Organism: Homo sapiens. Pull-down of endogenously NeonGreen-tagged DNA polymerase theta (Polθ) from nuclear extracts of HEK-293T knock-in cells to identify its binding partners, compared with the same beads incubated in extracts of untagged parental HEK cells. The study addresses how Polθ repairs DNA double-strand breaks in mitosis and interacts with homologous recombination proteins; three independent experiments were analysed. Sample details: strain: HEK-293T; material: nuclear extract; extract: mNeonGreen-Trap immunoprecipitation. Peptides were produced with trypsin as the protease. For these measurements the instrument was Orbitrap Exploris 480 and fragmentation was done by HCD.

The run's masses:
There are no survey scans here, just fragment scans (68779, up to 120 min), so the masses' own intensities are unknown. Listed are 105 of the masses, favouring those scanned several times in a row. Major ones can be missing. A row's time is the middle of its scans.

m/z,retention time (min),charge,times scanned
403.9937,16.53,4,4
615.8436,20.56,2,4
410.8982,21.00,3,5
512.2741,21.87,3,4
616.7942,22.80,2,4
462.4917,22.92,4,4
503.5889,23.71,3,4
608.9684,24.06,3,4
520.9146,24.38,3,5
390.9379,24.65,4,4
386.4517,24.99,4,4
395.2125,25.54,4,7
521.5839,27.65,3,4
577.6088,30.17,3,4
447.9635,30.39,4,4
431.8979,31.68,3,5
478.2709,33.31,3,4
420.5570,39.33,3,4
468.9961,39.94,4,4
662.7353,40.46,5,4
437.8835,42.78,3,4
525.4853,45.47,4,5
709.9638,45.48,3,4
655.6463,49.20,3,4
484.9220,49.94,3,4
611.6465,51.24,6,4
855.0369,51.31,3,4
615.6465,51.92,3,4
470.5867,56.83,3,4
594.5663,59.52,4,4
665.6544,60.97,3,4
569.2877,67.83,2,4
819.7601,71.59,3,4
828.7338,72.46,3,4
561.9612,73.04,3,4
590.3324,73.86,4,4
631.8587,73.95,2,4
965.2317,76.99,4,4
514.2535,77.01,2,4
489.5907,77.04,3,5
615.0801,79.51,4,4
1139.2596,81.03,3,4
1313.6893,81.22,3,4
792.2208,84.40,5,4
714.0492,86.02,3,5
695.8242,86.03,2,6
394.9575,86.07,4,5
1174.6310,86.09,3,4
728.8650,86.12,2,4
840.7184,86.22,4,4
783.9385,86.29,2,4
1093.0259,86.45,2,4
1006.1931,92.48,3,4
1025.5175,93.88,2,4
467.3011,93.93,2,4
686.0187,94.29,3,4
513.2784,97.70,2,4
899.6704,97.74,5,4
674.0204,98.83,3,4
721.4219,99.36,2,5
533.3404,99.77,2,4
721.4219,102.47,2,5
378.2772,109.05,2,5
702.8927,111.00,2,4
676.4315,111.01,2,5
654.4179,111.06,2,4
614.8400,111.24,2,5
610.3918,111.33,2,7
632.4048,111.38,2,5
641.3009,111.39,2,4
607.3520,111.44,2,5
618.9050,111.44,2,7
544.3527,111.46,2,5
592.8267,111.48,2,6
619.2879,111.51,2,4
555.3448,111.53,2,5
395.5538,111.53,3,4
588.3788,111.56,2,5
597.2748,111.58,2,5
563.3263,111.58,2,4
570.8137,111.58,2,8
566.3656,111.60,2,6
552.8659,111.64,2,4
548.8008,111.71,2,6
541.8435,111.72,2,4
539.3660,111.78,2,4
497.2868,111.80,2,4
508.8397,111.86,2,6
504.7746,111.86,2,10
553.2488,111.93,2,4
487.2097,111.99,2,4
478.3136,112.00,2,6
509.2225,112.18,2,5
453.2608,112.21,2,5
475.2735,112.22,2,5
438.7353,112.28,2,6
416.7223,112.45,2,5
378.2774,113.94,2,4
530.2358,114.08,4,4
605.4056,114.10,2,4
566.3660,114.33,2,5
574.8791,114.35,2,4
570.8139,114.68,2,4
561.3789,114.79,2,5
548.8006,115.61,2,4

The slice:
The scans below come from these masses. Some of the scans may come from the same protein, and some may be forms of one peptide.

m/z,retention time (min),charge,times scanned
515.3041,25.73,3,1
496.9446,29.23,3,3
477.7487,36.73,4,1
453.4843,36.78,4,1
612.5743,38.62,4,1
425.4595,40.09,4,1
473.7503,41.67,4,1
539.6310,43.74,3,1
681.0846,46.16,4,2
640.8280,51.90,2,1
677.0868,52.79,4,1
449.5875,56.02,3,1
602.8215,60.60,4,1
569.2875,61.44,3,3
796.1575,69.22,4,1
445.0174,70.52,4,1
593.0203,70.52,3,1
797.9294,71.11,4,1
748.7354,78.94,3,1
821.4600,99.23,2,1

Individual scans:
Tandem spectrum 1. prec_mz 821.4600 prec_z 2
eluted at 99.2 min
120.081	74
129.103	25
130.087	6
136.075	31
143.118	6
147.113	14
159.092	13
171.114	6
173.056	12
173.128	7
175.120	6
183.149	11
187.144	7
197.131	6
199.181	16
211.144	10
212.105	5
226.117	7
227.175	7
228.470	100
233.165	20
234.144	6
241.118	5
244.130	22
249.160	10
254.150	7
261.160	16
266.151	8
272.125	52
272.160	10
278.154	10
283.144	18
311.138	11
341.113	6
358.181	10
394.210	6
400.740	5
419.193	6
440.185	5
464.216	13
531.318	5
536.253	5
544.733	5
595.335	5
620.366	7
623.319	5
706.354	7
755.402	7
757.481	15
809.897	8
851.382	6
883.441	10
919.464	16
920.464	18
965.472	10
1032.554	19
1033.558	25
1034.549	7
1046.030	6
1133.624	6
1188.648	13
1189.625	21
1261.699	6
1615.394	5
Interpreted peaks: none made
Call: none found
Part of the spectrum fits: DGVFLYFEDNAGVIVNNKGEMK, 3+, precursor 820.40. Ions: y1 147.113, b2 173.056, b3 272.125, y2 278.154, b4 419.193, y4 464.216, y6 706.354, y8 919.464, y9 1032.554, y11 1188.648

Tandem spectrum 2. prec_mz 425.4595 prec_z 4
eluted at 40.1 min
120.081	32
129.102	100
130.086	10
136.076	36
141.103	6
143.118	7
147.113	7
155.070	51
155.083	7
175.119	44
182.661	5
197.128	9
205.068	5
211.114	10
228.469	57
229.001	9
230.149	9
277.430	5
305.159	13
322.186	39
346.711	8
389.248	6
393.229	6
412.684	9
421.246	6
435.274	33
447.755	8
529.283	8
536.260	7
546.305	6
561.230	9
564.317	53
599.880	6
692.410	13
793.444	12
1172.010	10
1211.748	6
Interpreted peaks: F immonium 120.081, Y immonium 136.076, y1 175.119, b2-CH4SO 197.128, int TK 230.149, y2-NH3 305.159, y2 322.186, y5²⁺ 346.711, y3 435.274, y7²⁺ 447.755, y8²⁺ 529.283, y4-H2O 546.305, y4 564.317, y5 692.410, y6 793.444
Call: M[+15.9949]LDHEYTTKEIFR, probability 0.99
From: DNA topoisomerase 1 (TOP1, P11387)

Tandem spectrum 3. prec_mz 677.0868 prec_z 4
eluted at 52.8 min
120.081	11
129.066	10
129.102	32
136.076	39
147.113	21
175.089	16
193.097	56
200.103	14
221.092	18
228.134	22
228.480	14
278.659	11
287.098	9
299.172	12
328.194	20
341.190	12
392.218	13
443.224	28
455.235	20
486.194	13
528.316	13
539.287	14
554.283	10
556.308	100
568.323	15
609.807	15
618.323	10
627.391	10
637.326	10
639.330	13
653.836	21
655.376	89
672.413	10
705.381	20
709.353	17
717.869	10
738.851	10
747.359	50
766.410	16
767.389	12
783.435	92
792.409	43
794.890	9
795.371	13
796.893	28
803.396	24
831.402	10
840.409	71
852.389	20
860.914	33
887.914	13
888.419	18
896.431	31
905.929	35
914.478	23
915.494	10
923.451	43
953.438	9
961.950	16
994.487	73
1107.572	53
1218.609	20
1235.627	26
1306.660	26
Interpreted peaks: y1-H2O 129.102, y1 147.113, int QA 200.103, int VQ 228.134, b5²⁺ 278.659, int DGN 287.098, int NAL 299.172, b6²⁺ 328.194, y3 341.190, b7²⁺ 392.218, b4 443.224, y4 455.235, a5 528.316, b5-NH3 539.287, y10²⁺ 554.283, b5 556.308, y5 568.323, y11-NH3²⁺ 609.807, y11²⁺ 618.323, y12²⁺ 653.836, b6 655.376, y6 705.381, y13-NH3²⁺ 709.353, y13²⁺ 717.869, b7-NH3 766.410, b7 783.435, y7 792.409, y15-NH3²⁺ 794.890, y15²⁺ 803.396, y16-NH3²⁺ 852.389, y16²⁺ 860.914, y17-NH3²⁺ 887.914, y17-NH3²⁺ M+1 888.419, y17²⁺ 896.431, b8 914.478, y8 923.451, y18-NH3²⁺ 953.438, y18²⁺ 961.950, y9 994.487, y10 1107.572, y11-NH3 1218.609, y11 1235.627, y12 1306.660
Call: KENALVQMADGNQAQLAMSHLNGHK, probability 0.99
From: Polypyrimidine tract-binding protein 1 (PTBP1, P26599)

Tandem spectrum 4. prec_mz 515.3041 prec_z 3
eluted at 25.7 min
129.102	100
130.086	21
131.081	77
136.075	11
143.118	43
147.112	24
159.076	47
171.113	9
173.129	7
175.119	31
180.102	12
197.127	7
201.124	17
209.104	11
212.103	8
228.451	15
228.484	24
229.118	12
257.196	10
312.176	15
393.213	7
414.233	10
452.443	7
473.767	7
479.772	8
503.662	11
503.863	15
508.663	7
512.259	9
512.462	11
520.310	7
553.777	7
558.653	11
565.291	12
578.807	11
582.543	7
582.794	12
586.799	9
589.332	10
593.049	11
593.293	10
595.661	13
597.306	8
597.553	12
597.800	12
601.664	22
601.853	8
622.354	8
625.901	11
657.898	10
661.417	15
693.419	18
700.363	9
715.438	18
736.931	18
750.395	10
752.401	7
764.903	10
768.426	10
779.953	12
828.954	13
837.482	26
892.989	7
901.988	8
Interpreted peaks: y1-H2O 129.102, y1-NH3 130.086, a2 131.081, y1 147.112, b2 159.076, b3-H2O 212.103, y3 393.213, b8²⁺ 414.233, y5 589.332, y11-CH4SO²⁺ 625.901, y11²⁺ 657.898, y12-CH4SO²⁺ 661.417, y12²⁺ 693.419, y13²⁺ 736.931
Call: ASAILRSQKPVM[+15.9949]VK, probability 0.99
From: Large ribosomal subunit protein eL28 (RPL28, P46779)

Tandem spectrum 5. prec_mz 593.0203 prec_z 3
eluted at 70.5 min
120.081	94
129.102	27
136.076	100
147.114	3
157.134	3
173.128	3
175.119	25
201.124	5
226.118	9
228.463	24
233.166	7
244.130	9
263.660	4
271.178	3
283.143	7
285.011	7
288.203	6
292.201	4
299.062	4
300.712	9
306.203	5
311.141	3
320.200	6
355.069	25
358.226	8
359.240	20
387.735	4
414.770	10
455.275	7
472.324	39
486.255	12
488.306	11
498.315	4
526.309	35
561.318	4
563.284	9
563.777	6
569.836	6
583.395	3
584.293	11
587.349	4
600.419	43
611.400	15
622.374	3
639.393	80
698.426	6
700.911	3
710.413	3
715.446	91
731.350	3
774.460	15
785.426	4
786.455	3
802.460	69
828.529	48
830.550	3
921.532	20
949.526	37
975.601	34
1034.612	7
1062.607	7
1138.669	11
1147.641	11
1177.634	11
Interpreted peaks: F immonium 120.081, Y immonium 136.076, y1 175.119, int DK 244.130, b5²⁺ 263.660, y2-NH3 271.178, int YF-CO 283.143, y2 288.203, y5-NH3²⁺ 292.201, y5²⁺ 300.712, int YF 311.141, b6²⁺ 320.200, y6²⁺ 358.226, y3 359.240, y7²⁺ 414.770, b4 455.275, y4 472.324, y8²⁺ 488.306, a5 498.315, b5 526.309, y9-NH3²⁺ 561.318, y9²⁺ 569.836, y5-NH3 583.395, prec-NH3³⁺ 587.349, y5 600.419, a6 611.400, b6-NH3 622.374, b6 639.393, y6-NH3 698.426, b12-H2O²⁺ 700.911, y6 715.446, a7 774.460, b7-NH3 785.426, b7 802.460, y7 828.529, a8 921.532, b8 949.526, y8 975.601, a9 1034.612, b9 1062.607, y9 1138.669, b10 1177.634
Call: QRAVALYFIDKLALR, probability 0.99
From: DNA topoisomerase 1 (TOP1, P11387) (or a close relative)

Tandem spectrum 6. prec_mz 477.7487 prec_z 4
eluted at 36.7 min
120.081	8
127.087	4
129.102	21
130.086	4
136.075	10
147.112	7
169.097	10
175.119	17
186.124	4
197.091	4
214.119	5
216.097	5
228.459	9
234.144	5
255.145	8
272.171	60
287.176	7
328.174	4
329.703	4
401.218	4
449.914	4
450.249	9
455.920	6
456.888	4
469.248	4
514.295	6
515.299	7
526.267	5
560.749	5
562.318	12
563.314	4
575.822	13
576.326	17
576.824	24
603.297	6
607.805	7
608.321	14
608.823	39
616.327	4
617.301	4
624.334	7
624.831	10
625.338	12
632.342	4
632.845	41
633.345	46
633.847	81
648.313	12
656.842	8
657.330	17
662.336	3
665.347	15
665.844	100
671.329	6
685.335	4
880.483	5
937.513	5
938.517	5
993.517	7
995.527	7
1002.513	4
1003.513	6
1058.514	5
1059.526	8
Interpreted peaks: y1-H2O 129.102, y1-NH3 130.086, y1 147.112, y2 234.144, b9²⁺ 560.749, y5 562.318
Call: KEM[+15.9949]TNEEKNIITNLSK, probability 0.90
From: DNA topoisomerase 1 (TOP1, P11387)

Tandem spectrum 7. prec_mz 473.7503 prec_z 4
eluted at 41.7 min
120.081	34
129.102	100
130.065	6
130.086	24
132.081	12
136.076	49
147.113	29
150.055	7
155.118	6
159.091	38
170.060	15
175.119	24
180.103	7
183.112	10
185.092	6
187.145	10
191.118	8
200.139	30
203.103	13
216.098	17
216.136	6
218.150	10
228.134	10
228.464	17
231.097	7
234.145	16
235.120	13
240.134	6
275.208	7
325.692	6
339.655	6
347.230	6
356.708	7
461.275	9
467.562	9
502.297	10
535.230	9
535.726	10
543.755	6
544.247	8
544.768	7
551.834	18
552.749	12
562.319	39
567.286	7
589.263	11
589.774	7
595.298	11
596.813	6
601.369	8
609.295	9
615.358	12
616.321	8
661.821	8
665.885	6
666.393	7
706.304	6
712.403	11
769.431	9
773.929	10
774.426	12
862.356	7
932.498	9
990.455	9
Compared with scan 6, this peptide measures about 15.99 Da lighter. The peaks in common include scan 6's y1, y2 and y5. Moved by the same mass, divided by the ion's charge: that scan's b9²⁺ to 552.749.
Interpreted peaks: y1-H2O 129.102, y1-NH3 130.086, y1 147.113, y2-H2O 216.136, y2 234.145, b2-H2O 240.134, y3 347.230, y4 461.275, b9²⁺ 552.749, y5 562.319, b10²⁺ 609.295, b7 862.356, b8 990.455
Call: KEMTNEEKNIITNLSK, probability 0.99
From: DNA topoisomerase 1 (TOP1, P11387)

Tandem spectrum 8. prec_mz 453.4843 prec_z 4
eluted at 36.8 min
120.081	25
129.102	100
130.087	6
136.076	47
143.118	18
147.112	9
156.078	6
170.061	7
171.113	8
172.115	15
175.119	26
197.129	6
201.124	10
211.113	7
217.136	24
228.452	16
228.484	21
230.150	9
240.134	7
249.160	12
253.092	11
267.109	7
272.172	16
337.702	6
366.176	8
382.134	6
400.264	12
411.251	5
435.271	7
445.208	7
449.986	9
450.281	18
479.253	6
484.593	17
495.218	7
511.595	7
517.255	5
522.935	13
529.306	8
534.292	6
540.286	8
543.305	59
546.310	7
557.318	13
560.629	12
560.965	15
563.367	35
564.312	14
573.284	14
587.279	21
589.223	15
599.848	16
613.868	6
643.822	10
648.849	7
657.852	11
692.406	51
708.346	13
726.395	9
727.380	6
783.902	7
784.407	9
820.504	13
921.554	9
Interpreted peaks: F immonium 120.081, y1-H2O 129.102, y1-NH3 130.087, Y immonium 136.076, y1 147.112, a2 217.136, y5-H2O²⁺ 337.702, int LDH 366.176, int DHE 382.134, y3 450.281, y11³⁺ 484.593, int LDHE 495.218, y12³⁺ 522.935, y13³⁺ 560.629, y13³⁺ M+1 560.965, y4 563.367, y10-H2O²⁺ 648.849, y10²⁺ 657.852, y5 692.406, y11²⁺ 726.395, y12²⁺ 783.902, y12²⁺ M+1 784.407, y6 820.504, y7 921.554
Call: MLDHEYTTKEIFRK, probability 0.99
From: DNA topoisomerase 1 (TOP1, P11387)

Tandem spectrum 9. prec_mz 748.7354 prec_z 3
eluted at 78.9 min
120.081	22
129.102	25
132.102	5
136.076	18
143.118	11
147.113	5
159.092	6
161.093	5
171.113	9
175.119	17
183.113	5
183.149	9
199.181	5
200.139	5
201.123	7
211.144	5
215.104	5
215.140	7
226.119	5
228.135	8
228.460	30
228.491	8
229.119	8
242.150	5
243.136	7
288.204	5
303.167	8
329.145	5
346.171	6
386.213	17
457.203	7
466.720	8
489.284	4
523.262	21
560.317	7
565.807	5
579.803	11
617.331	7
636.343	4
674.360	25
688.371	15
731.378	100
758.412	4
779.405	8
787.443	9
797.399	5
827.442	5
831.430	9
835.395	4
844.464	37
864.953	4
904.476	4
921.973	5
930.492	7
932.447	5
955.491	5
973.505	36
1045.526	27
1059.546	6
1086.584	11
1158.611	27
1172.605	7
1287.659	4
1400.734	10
Interpreted peaks: F immonium 120.081, int IG-CO 143.118, int IG 171.113, y1 175.119, a2 183.149, int NL-CO 200.139, int EV-CO 201.123, b2 211.144, int VD 215.104, int LE-CO 215.140, int NL 228.135, int EV 229.119, int LE 243.136, y2 288.204, b9²⁺ 523.262, b10²⁺ 579.803, y5 617.331, b11²⁺ 636.343, y6 674.360, y7 731.378, y8-NH3 827.442, b7 831.430, y8 844.464, b17²⁺ 921.973, b8 930.492, y9-H2O 955.491, y9 973.505, b9 1045.526, y10 1086.584, b10 1158.611, b12 1400.734
Call: LPTKDFEVDLLEIGGSQNLR, probability 0.99
From: ADP-ribosylation factor-like protein 10 (ARL10, Q8N8L6)

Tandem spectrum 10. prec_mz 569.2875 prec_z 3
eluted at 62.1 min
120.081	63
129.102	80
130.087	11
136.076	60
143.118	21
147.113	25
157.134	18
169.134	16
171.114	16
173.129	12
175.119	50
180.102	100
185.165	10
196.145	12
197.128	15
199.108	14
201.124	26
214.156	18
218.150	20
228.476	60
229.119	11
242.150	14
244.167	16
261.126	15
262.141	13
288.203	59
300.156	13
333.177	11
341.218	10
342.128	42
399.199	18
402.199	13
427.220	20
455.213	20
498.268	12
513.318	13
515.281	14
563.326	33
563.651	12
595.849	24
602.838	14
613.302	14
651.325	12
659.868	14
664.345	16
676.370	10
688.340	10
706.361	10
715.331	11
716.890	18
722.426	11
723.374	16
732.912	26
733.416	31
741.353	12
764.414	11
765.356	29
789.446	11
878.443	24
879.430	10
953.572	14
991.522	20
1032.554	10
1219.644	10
Interpreted peaks: y1-H2O 129.102, y1-NH3 130.087, y1 147.113, b2-CH4SO 197.128, y2-NH3 201.124, y2 218.150, b2 261.126, y3 333.177, y6 651.325, b6 715.331, y13²⁺ 723.374, y7 765.356, y8 878.443, y9 991.522, y11 1219.644
Call: IM[+15.9949]PEDIIINCSKDAK, probability 0.99
From: DNA topoisomerase 1 (TOP1, P11387)

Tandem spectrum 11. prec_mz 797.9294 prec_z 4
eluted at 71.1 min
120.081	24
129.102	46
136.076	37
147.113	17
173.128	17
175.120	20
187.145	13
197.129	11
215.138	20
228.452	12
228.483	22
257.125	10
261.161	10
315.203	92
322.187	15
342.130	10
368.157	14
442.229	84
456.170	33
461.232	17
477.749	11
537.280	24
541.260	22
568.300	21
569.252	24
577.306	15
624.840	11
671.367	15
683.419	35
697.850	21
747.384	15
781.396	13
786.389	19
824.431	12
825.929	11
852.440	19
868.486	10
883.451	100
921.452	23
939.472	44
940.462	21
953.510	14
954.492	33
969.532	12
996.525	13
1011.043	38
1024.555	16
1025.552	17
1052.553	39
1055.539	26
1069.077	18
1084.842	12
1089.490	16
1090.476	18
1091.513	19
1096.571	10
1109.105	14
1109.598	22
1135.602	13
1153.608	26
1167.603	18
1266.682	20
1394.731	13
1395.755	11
Interpreted peaks: F immonium 120.081, y1-H2O 129.102, Y immonium 136.076, y1 147.113, int IT-CO 187.145, int IT-H2O 197.129, int IT 215.138, int QQ 257.125, y3 315.203, int PDE 342.130, y8²⁺ 442.229, int PDEN 456.170, b8-H2O²⁺ 461.232, y9²⁺ 477.749, b10-H2O²⁺ 568.300, b10²⁺ 577.306, b11-H2O²⁺ 624.840, y6 671.367, b6 781.396, y7 786.389, b14²⁺ 825.929, b7 852.440, y8 883.451, b8-H2O 921.452, b8 939.472, y17-NH3²⁺ 953.510, y9 954.492, b17²⁺ 1011.043, a9 1024.555, a9 M+1 1025.552, b9 1052.553, y10 1055.539, y19²⁺ 1069.077, b19-H2O²⁺ 1109.105, b19-NH3²⁺ 1109.598, b10-H2O 1135.602, b10 1153.608, b11 1266.682, b12 1394.731
Call: VFRTYNASITLQQQLKELTAPDENIPAK, probability 0.99
From: DNA topoisomerase 1 (TOP1, P11387)

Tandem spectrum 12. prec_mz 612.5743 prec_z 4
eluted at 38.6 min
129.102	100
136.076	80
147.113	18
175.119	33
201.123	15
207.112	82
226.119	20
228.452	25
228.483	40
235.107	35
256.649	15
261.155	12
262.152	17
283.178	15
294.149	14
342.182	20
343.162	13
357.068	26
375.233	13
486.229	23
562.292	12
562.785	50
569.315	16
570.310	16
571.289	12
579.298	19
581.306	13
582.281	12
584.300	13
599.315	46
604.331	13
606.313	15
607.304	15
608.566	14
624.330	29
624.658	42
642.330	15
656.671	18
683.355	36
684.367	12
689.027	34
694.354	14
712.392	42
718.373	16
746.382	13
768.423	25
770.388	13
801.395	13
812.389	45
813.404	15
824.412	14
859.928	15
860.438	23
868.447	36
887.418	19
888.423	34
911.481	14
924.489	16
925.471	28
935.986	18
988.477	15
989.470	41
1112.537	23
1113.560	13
Interpreted peaks: y1 175.119, b4-NH3²⁺ 235.107, y4²⁺ 256.649, y2 262.152, int PGK 283.178, y6²⁺ 342.182, int NDI 343.162, y3 375.233, b4 486.229, y5 569.315, y16³⁺ 579.298, b5-H2O 581.306, b5-NH3 582.281, b5 599.315, y6 683.355, b6 712.392, y7 812.389, y16-NH3²⁺ 859.928, y16²⁺ 868.447, y8 911.481, y10 1112.537
Call: KQNDIIPGKNNLSNVENGHLSR, probability 0.99
From: SMC5-SMC6 complex localization factor protein 2 (SLF2, Q8IX21)

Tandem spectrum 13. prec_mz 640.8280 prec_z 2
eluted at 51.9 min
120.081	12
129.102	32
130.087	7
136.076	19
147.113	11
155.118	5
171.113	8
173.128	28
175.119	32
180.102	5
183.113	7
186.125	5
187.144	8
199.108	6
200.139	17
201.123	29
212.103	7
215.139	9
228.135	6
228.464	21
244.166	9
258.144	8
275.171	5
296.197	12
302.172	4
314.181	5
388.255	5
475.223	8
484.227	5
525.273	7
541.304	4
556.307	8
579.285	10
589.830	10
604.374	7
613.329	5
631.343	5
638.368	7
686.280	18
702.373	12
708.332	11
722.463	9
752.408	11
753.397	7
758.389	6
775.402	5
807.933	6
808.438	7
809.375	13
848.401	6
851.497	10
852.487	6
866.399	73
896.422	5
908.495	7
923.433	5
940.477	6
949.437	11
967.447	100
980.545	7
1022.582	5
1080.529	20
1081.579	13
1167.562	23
Interpreted peaks: F immonium 120.081, a2 173.128, y1 175.119, b2-H2O 183.113, int IT-CO 187.144, b2 201.123, int IT 215.139, b3-H2O 296.197, int SIT 302.172, y8-H2O²⁺ 475.223, y8²⁺ 484.227, y4 579.285, b7 702.373, y5 708.332, y6 809.375, y7 866.399, y8-H2O 949.437, y8 967.447, y9 1080.529, y10 1167.562
Call: LSITGTEQFER, probability 0.99
From: SMC5-SMC6 complex localization factor protein 2 (SLF2, Q8IX21)

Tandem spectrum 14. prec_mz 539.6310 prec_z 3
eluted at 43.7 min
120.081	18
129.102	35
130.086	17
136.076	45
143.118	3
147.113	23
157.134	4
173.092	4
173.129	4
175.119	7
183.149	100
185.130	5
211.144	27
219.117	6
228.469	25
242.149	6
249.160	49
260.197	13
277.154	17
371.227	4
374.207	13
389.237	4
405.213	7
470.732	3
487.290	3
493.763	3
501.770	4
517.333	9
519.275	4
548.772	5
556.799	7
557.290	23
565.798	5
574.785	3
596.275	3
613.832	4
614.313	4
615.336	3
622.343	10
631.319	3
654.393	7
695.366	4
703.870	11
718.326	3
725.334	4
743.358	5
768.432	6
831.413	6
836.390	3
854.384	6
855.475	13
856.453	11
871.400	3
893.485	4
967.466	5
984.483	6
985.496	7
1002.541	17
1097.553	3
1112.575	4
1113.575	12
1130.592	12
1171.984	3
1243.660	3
Interpreted peaks: F immonium 120.081, y1-H2O 129.102, y1-NH3 130.086, Y immonium 136.076, y1 147.113, a2 183.149, b2 211.144, int IQ 242.149, int IY-CO 249.160, y2 260.197, int IY 277.154, y3-H2O 371.227, b3 374.207, y3 389.237, int YIQ 405.213, b4 487.290, y8²⁺ 501.770, y4 517.333, y9-H2O²⁺ 556.799, y9-NH3²⁺ 557.290, y9²⁺ 565.798, y10-NH3²⁺ 613.832, y10²⁺ 622.343, y5 654.393, y11-NH3²⁺ 695.366, y11²⁺ 703.870, y6 768.432, y7 855.475, y8-NH3 985.496, y8 1002.541, y9-H2O 1112.575, y9-NH3 1113.575, y9 1130.592, y10 1243.660
Call: PIYIQFSNHKELK, probability 0.99
From: Polypyrimidine tract-binding protein 1 (PTBP1, P26599)

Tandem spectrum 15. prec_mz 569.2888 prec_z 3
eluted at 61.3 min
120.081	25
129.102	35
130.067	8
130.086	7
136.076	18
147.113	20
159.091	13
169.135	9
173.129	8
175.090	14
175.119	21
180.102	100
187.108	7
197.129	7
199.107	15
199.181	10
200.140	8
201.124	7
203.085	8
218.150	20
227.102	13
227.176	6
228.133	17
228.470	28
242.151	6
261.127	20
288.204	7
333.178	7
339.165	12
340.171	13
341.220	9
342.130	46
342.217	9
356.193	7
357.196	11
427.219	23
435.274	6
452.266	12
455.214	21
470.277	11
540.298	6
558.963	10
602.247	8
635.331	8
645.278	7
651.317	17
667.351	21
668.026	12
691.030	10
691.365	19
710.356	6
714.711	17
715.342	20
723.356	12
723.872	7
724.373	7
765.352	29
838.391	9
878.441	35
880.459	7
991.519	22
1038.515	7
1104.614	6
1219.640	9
Same precursor as scan 10. The peaks in common include that scan's y1, y2, y3, y6, y7, y8, y9 and y11.
Interpreted peaks: y1-H2O 129.102, y1-NH3 130.086, y1 147.113, b2-CH4SO 197.129, y2-H2O 200.140, y2-NH3 201.124, y2 218.150, b2 261.127, y3 333.178, b3-H2O 340.171, int IIN 341.220, int PED 342.130, int PEDI 455.214, b5 602.247, y6 651.317, b6 715.342, y13²⁺ 723.356, y7 765.352, y8 878.441, y9 991.519, b9-NH3 1038.515, y10 1104.614, y11 1219.640
Call: IM[+15.9949]PEDIIINCSKDAK, probability 0.99
From: DNA topoisomerase 1 (TOP1, P11387)

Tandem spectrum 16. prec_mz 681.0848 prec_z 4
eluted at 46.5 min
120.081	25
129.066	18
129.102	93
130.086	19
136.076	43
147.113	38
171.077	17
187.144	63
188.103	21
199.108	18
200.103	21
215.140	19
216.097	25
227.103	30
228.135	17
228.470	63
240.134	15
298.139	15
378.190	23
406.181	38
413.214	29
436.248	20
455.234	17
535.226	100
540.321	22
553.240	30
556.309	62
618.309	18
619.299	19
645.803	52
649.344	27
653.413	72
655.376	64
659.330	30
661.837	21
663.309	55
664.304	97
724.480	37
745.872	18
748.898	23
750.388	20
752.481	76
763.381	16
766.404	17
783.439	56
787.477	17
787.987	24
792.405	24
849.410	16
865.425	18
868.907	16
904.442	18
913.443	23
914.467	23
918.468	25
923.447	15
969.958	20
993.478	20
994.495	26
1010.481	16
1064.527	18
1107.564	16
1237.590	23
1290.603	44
Against scan 3, the neutral mass is about 15.99 Da heavier. The peaks in common include scan 3's b5, b6, b7, b8, y1, y4 and y7. Shifted by that mass, divided by the ion's charge: scan 3's y9 to 1010.481, y12²⁺ to 661.837, y16²⁺ to 868.907, y17²⁺ to 904.442, y18²⁺ to 969.958.
Interpreted peaks: y1-H2O 129.102, y1-NH3 130.086, y1 147.113, b2-H2O 240.134, y4 455.234, b5 556.309, b6 655.376, y12²⁺ 661.837, b7-NH3 766.404, b7 783.439, y7 792.405, y16²⁺ 868.907, y17²⁺ 904.442, b8 914.467, y18²⁺ 969.958, y9 1010.481
Call: KENALVQMADGNQAQLAM[+15.9949]SHLNGHK, probability 0.80; KENALVQM[+15.9949]ADGNQAQLAMSHLNGHK, probability 0.05
The site of the modification is ambiguous.
From: Polypyrimidine tract-binding protein 1 (PTBP1, P26599)

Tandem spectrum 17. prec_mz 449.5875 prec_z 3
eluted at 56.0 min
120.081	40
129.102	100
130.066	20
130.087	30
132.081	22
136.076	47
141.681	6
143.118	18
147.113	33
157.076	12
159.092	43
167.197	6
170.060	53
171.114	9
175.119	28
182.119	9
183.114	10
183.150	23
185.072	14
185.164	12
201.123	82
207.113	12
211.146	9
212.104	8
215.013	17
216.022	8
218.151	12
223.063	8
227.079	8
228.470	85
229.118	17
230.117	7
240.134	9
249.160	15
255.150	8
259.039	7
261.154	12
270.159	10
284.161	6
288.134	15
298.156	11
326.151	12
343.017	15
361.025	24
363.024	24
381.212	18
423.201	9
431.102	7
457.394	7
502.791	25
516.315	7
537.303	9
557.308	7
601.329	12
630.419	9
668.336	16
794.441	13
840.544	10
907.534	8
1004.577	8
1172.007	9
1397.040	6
Interpreted peaks: y1-H2O 129.102, y1-NH3 130.087, Y immonium 136.076, y1 147.113, W immonium 159.092, y2 261.154, y8²⁺ 502.791, y4 537.303, y6 794.441, y8 1004.577
Call: WGVPIEKIYNK, probability 0.99
From: DNA topoisomerase 1 (TOP1, P11387)

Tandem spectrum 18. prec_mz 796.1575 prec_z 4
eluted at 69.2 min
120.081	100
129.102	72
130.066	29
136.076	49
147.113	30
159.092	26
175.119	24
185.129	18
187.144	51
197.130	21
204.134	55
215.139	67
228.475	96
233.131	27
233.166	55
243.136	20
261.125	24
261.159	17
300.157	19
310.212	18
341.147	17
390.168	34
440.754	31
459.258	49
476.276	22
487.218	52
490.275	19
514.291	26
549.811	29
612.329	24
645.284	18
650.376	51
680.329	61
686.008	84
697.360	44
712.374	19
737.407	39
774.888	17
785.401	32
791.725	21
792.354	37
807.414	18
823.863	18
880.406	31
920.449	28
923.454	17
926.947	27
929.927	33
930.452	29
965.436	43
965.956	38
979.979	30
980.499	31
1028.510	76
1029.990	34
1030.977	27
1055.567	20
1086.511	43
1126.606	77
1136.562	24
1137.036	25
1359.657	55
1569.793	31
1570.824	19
Interpreted peaks: F immonium 120.081, y1-H2O 129.102, Y immonium 136.076, y1 147.113, y2 204.134, a2 233.166, b2 261.159, int PEN 341.147, int PYE 390.168, int PPYE 487.218, b11²⁺ 612.329, y5 645.284, y11²⁺ 680.329, y17³⁺ 686.008, int PPYEPL 697.360, b6 712.374, y13²⁺ 785.401, y20³⁺ 791.725, y6 792.354, y7 920.449, y16²⁺ 979.979, y17²⁺ 1028.510, b9 1055.567, b10 1126.606, y11 1359.657, y13 1569.793
Call: FLEHKGPVFAPPYEPLPENVKFYYDGK, probability 0.99
From: DNA topoisomerase 1 (TOP1, P11387)

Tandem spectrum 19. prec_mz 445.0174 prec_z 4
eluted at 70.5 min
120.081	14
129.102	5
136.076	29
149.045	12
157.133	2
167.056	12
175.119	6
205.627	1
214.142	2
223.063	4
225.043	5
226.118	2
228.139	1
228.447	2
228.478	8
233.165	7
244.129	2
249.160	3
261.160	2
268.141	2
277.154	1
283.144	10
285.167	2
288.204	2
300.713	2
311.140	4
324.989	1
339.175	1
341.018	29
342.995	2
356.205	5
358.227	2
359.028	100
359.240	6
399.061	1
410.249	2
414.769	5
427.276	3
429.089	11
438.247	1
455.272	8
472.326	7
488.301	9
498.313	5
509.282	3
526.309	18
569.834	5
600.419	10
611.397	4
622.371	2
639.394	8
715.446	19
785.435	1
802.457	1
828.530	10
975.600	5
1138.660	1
The same neutral mass as scan 5, at another charge and at about the same time. Shared peaks include that scan's y6, y6²⁺, y7, y7²⁺, y8, y8²⁺, y9 and y9²⁺.
Interpreted peaks: F immonium 120.081, Y immonium 136.076, y1 175.119, b4²⁺ 228.139, int FI-CO 233.165, int DK 244.129, int LY-CO 249.160, int FI 261.160, b2-NH3 268.141, int LY 277.154, int YF-CO 283.144, b2 285.167, y2 288.204, y5²⁺ 300.713, int YF 311.140, b3-NH3 339.175, b3 356.205, y6²⁺ 358.227, y3 359.240, y7²⁺ 414.769, a4 427.276, b4-NH3 438.247, b4 455.272, y4 472.326, y8²⁺ 488.301, a5 498.313, b5-NH3 509.282, b5 526.309, y9²⁺ 569.834, y5 600.419, a6 611.397, b6-NH3 622.371, b6 639.394, y6 715.446, b7-NH3 785.435, b7 802.457, y7 828.530, y8 975.600, y9 1138.660
Call: QRAVALYFIDKLALR, probability 0.99
From: DNA topoisomerase 1 (TOP1, P11387) (or a close relative)

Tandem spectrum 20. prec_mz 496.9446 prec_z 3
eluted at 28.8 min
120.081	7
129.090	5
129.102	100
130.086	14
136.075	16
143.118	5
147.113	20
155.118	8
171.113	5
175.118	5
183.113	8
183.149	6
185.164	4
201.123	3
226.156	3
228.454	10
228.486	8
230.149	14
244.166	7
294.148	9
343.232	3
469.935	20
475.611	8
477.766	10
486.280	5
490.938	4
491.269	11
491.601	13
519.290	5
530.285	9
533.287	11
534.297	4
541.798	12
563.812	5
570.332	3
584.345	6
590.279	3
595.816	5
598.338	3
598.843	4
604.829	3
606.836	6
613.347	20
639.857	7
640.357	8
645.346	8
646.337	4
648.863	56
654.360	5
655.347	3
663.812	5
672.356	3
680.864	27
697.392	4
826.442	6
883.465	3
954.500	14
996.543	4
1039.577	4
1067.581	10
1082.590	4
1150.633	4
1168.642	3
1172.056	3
Interpreted peaks: y1-H2O 129.102, y1-NH3 130.086, y1 147.113, b2-NH3 183.113, y2-CH4SO 230.149, y2 294.148, y3-CH4SO 343.232, prec-CH4SO³⁺ 475.611, b8²⁺ 477.766, prec-H2O³⁺ 490.938, prec-NH3³⁺ 491.269, prec-NH3³⁺ M+1 491.601, b9-NH3²⁺ 533.287, b9²⁺ 541.798, y9-CH4SO²⁺ 563.812, y9²⁺ 595.816, b10²⁺ 598.338, b10²⁺ M+1 598.843, y10-CH4SO²⁺ 613.347, y10²⁺ 645.346, y11-CH4SO²⁺ 648.863, y11-NH3²⁺ 672.356, y11²⁺ 680.864, b9 1082.590
Call: KAVQRLEEQLM[+15.9949]K, probability 0.99
From: DNA topoisomerase 1 (TOP1, P11387)

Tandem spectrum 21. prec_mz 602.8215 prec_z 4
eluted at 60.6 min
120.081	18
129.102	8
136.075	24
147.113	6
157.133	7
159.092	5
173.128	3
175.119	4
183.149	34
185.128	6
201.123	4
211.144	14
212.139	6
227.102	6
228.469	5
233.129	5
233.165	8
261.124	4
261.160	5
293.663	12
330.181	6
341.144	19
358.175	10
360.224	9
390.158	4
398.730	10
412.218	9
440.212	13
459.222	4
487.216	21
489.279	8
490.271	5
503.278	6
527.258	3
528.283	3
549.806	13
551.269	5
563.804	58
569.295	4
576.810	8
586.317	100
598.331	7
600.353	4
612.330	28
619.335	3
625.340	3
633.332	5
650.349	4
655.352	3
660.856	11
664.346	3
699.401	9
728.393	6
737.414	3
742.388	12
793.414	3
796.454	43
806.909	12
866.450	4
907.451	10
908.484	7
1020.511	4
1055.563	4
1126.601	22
Compared with scan 18, the neutral mass is about 773.34 Da lighter. Recurring here: that scan's b2, b9, b10, b11²⁺ and y1. Moved by the same mass, divided by the ion's charge: that scan's y11 to 586.317 (y5 here), y11²⁺ to 293.663 (y5²⁺ here), y13 to 796.454 (y7 here), y13²⁺ to 398.730 (y7²⁺ here).
Interpreted peaks: F immonium 120.081, y1-H2O 129.102, Y immonium 136.075, y1 147.113, int PL-CO 183.149, int PL 211.144, int EP 227.102, int PY-CO 233.129, a2 233.165, int PY 261.124, b2 261.160, y5²⁺ 293.663, int PEN 341.144, int PPY 358.175, y3 360.224, y7²⁺ 398.730, int PENV 440.212, int PPYE 487.216, b4 527.258, b9²⁺ 528.283, b10²⁺ 563.804, y5-NH3 569.295, y5 586.317, b11²⁺ 612.330, int PLPENV 650.349, b5 655.352, b12²⁺ 660.856, y6 699.401, b13²⁺ 742.388, y7 796.454, b14²⁺ 806.909, b9 1055.563, b10 1126.601
Call: FLEHKGPVFAPPYEPLPENVK, probability 0.99
From: DNA topoisomerase 1 (TOP1, P11387)

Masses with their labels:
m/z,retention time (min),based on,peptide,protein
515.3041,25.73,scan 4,ASAILRSQKPVM[+15.9949]VK,RPL28
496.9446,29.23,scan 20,KAVQRLEEQLM[+15.9949]K,TOP1
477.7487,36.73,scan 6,KEM[+15.9949]TNEEKNIITNLSK,TOP1
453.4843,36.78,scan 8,MLDHEYTTKEIFRK,TOP1
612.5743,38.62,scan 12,KQNDIIPGKNNLSNVENGHLSR,SLF2
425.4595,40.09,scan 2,M[+15.9949]LDHEYTTKEIFR,TOP1
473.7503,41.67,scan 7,KEMTNEEKNIITNLSK,TOP1
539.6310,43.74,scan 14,PIYIQFSNHKELK,PTBP1
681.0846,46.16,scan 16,KENALVQMADGNQAQLAM[+15.9949]SHLNGHK (site uncertain),PTBP1
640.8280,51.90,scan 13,LSITGTEQFER,SLF2
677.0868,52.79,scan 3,KENALVQMADGNQAQLAMSHLNGHK,PTBP1
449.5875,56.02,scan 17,WGVPIEKIYNK,TOP1
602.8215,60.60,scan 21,FLEHKGPVFAPPYEPLPENVK,TOP1
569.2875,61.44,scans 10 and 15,IM[+15.9949]PEDIIINCSKDAK,TOP1
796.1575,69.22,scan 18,FLEHKGPVFAPPYEPLPENVKFYYDGK,TOP1
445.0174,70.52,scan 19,QRAVALYFIDKLALR,TOP1 (or a close relative)
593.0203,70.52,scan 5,QRAVALYFIDKLALR,TOP1 (or a close relative)
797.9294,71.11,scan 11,VFRTYNASITLQQQLKELTAPDENIPAK,TOP1
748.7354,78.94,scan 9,LPTKDFEVDLLEIGGSQNLR,ARL10
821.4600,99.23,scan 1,unknown,-

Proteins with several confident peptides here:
- Scans 2, 5, 6, 7, 8, 10, 11, 15, 17, 18, 19, 20 and 21: 10 peptides of DNA topoisomerase 1 (TOP1, P11387). These scans cover residues 219-245, 263-276, 284-299, 377-391, 474-488, 588-615, 689-700 and 736-746 of its 765 residues. 1 of the peptides could also come from a close relative.
- Scans 3, 14 and 16: 2 peptides of Polypyrimidine tract-binding protein 1 (PTBP1, P26599). These scans cover residues 125-137 and 400-424 of its 557 residues.
- Scans 12 and 13: 2 peptides of SMC5-SMC6 complex localization factor protein 2 (SLF2, Q8IX21). These scans cover residues 81-91 and 291-312 of its 1173 residues.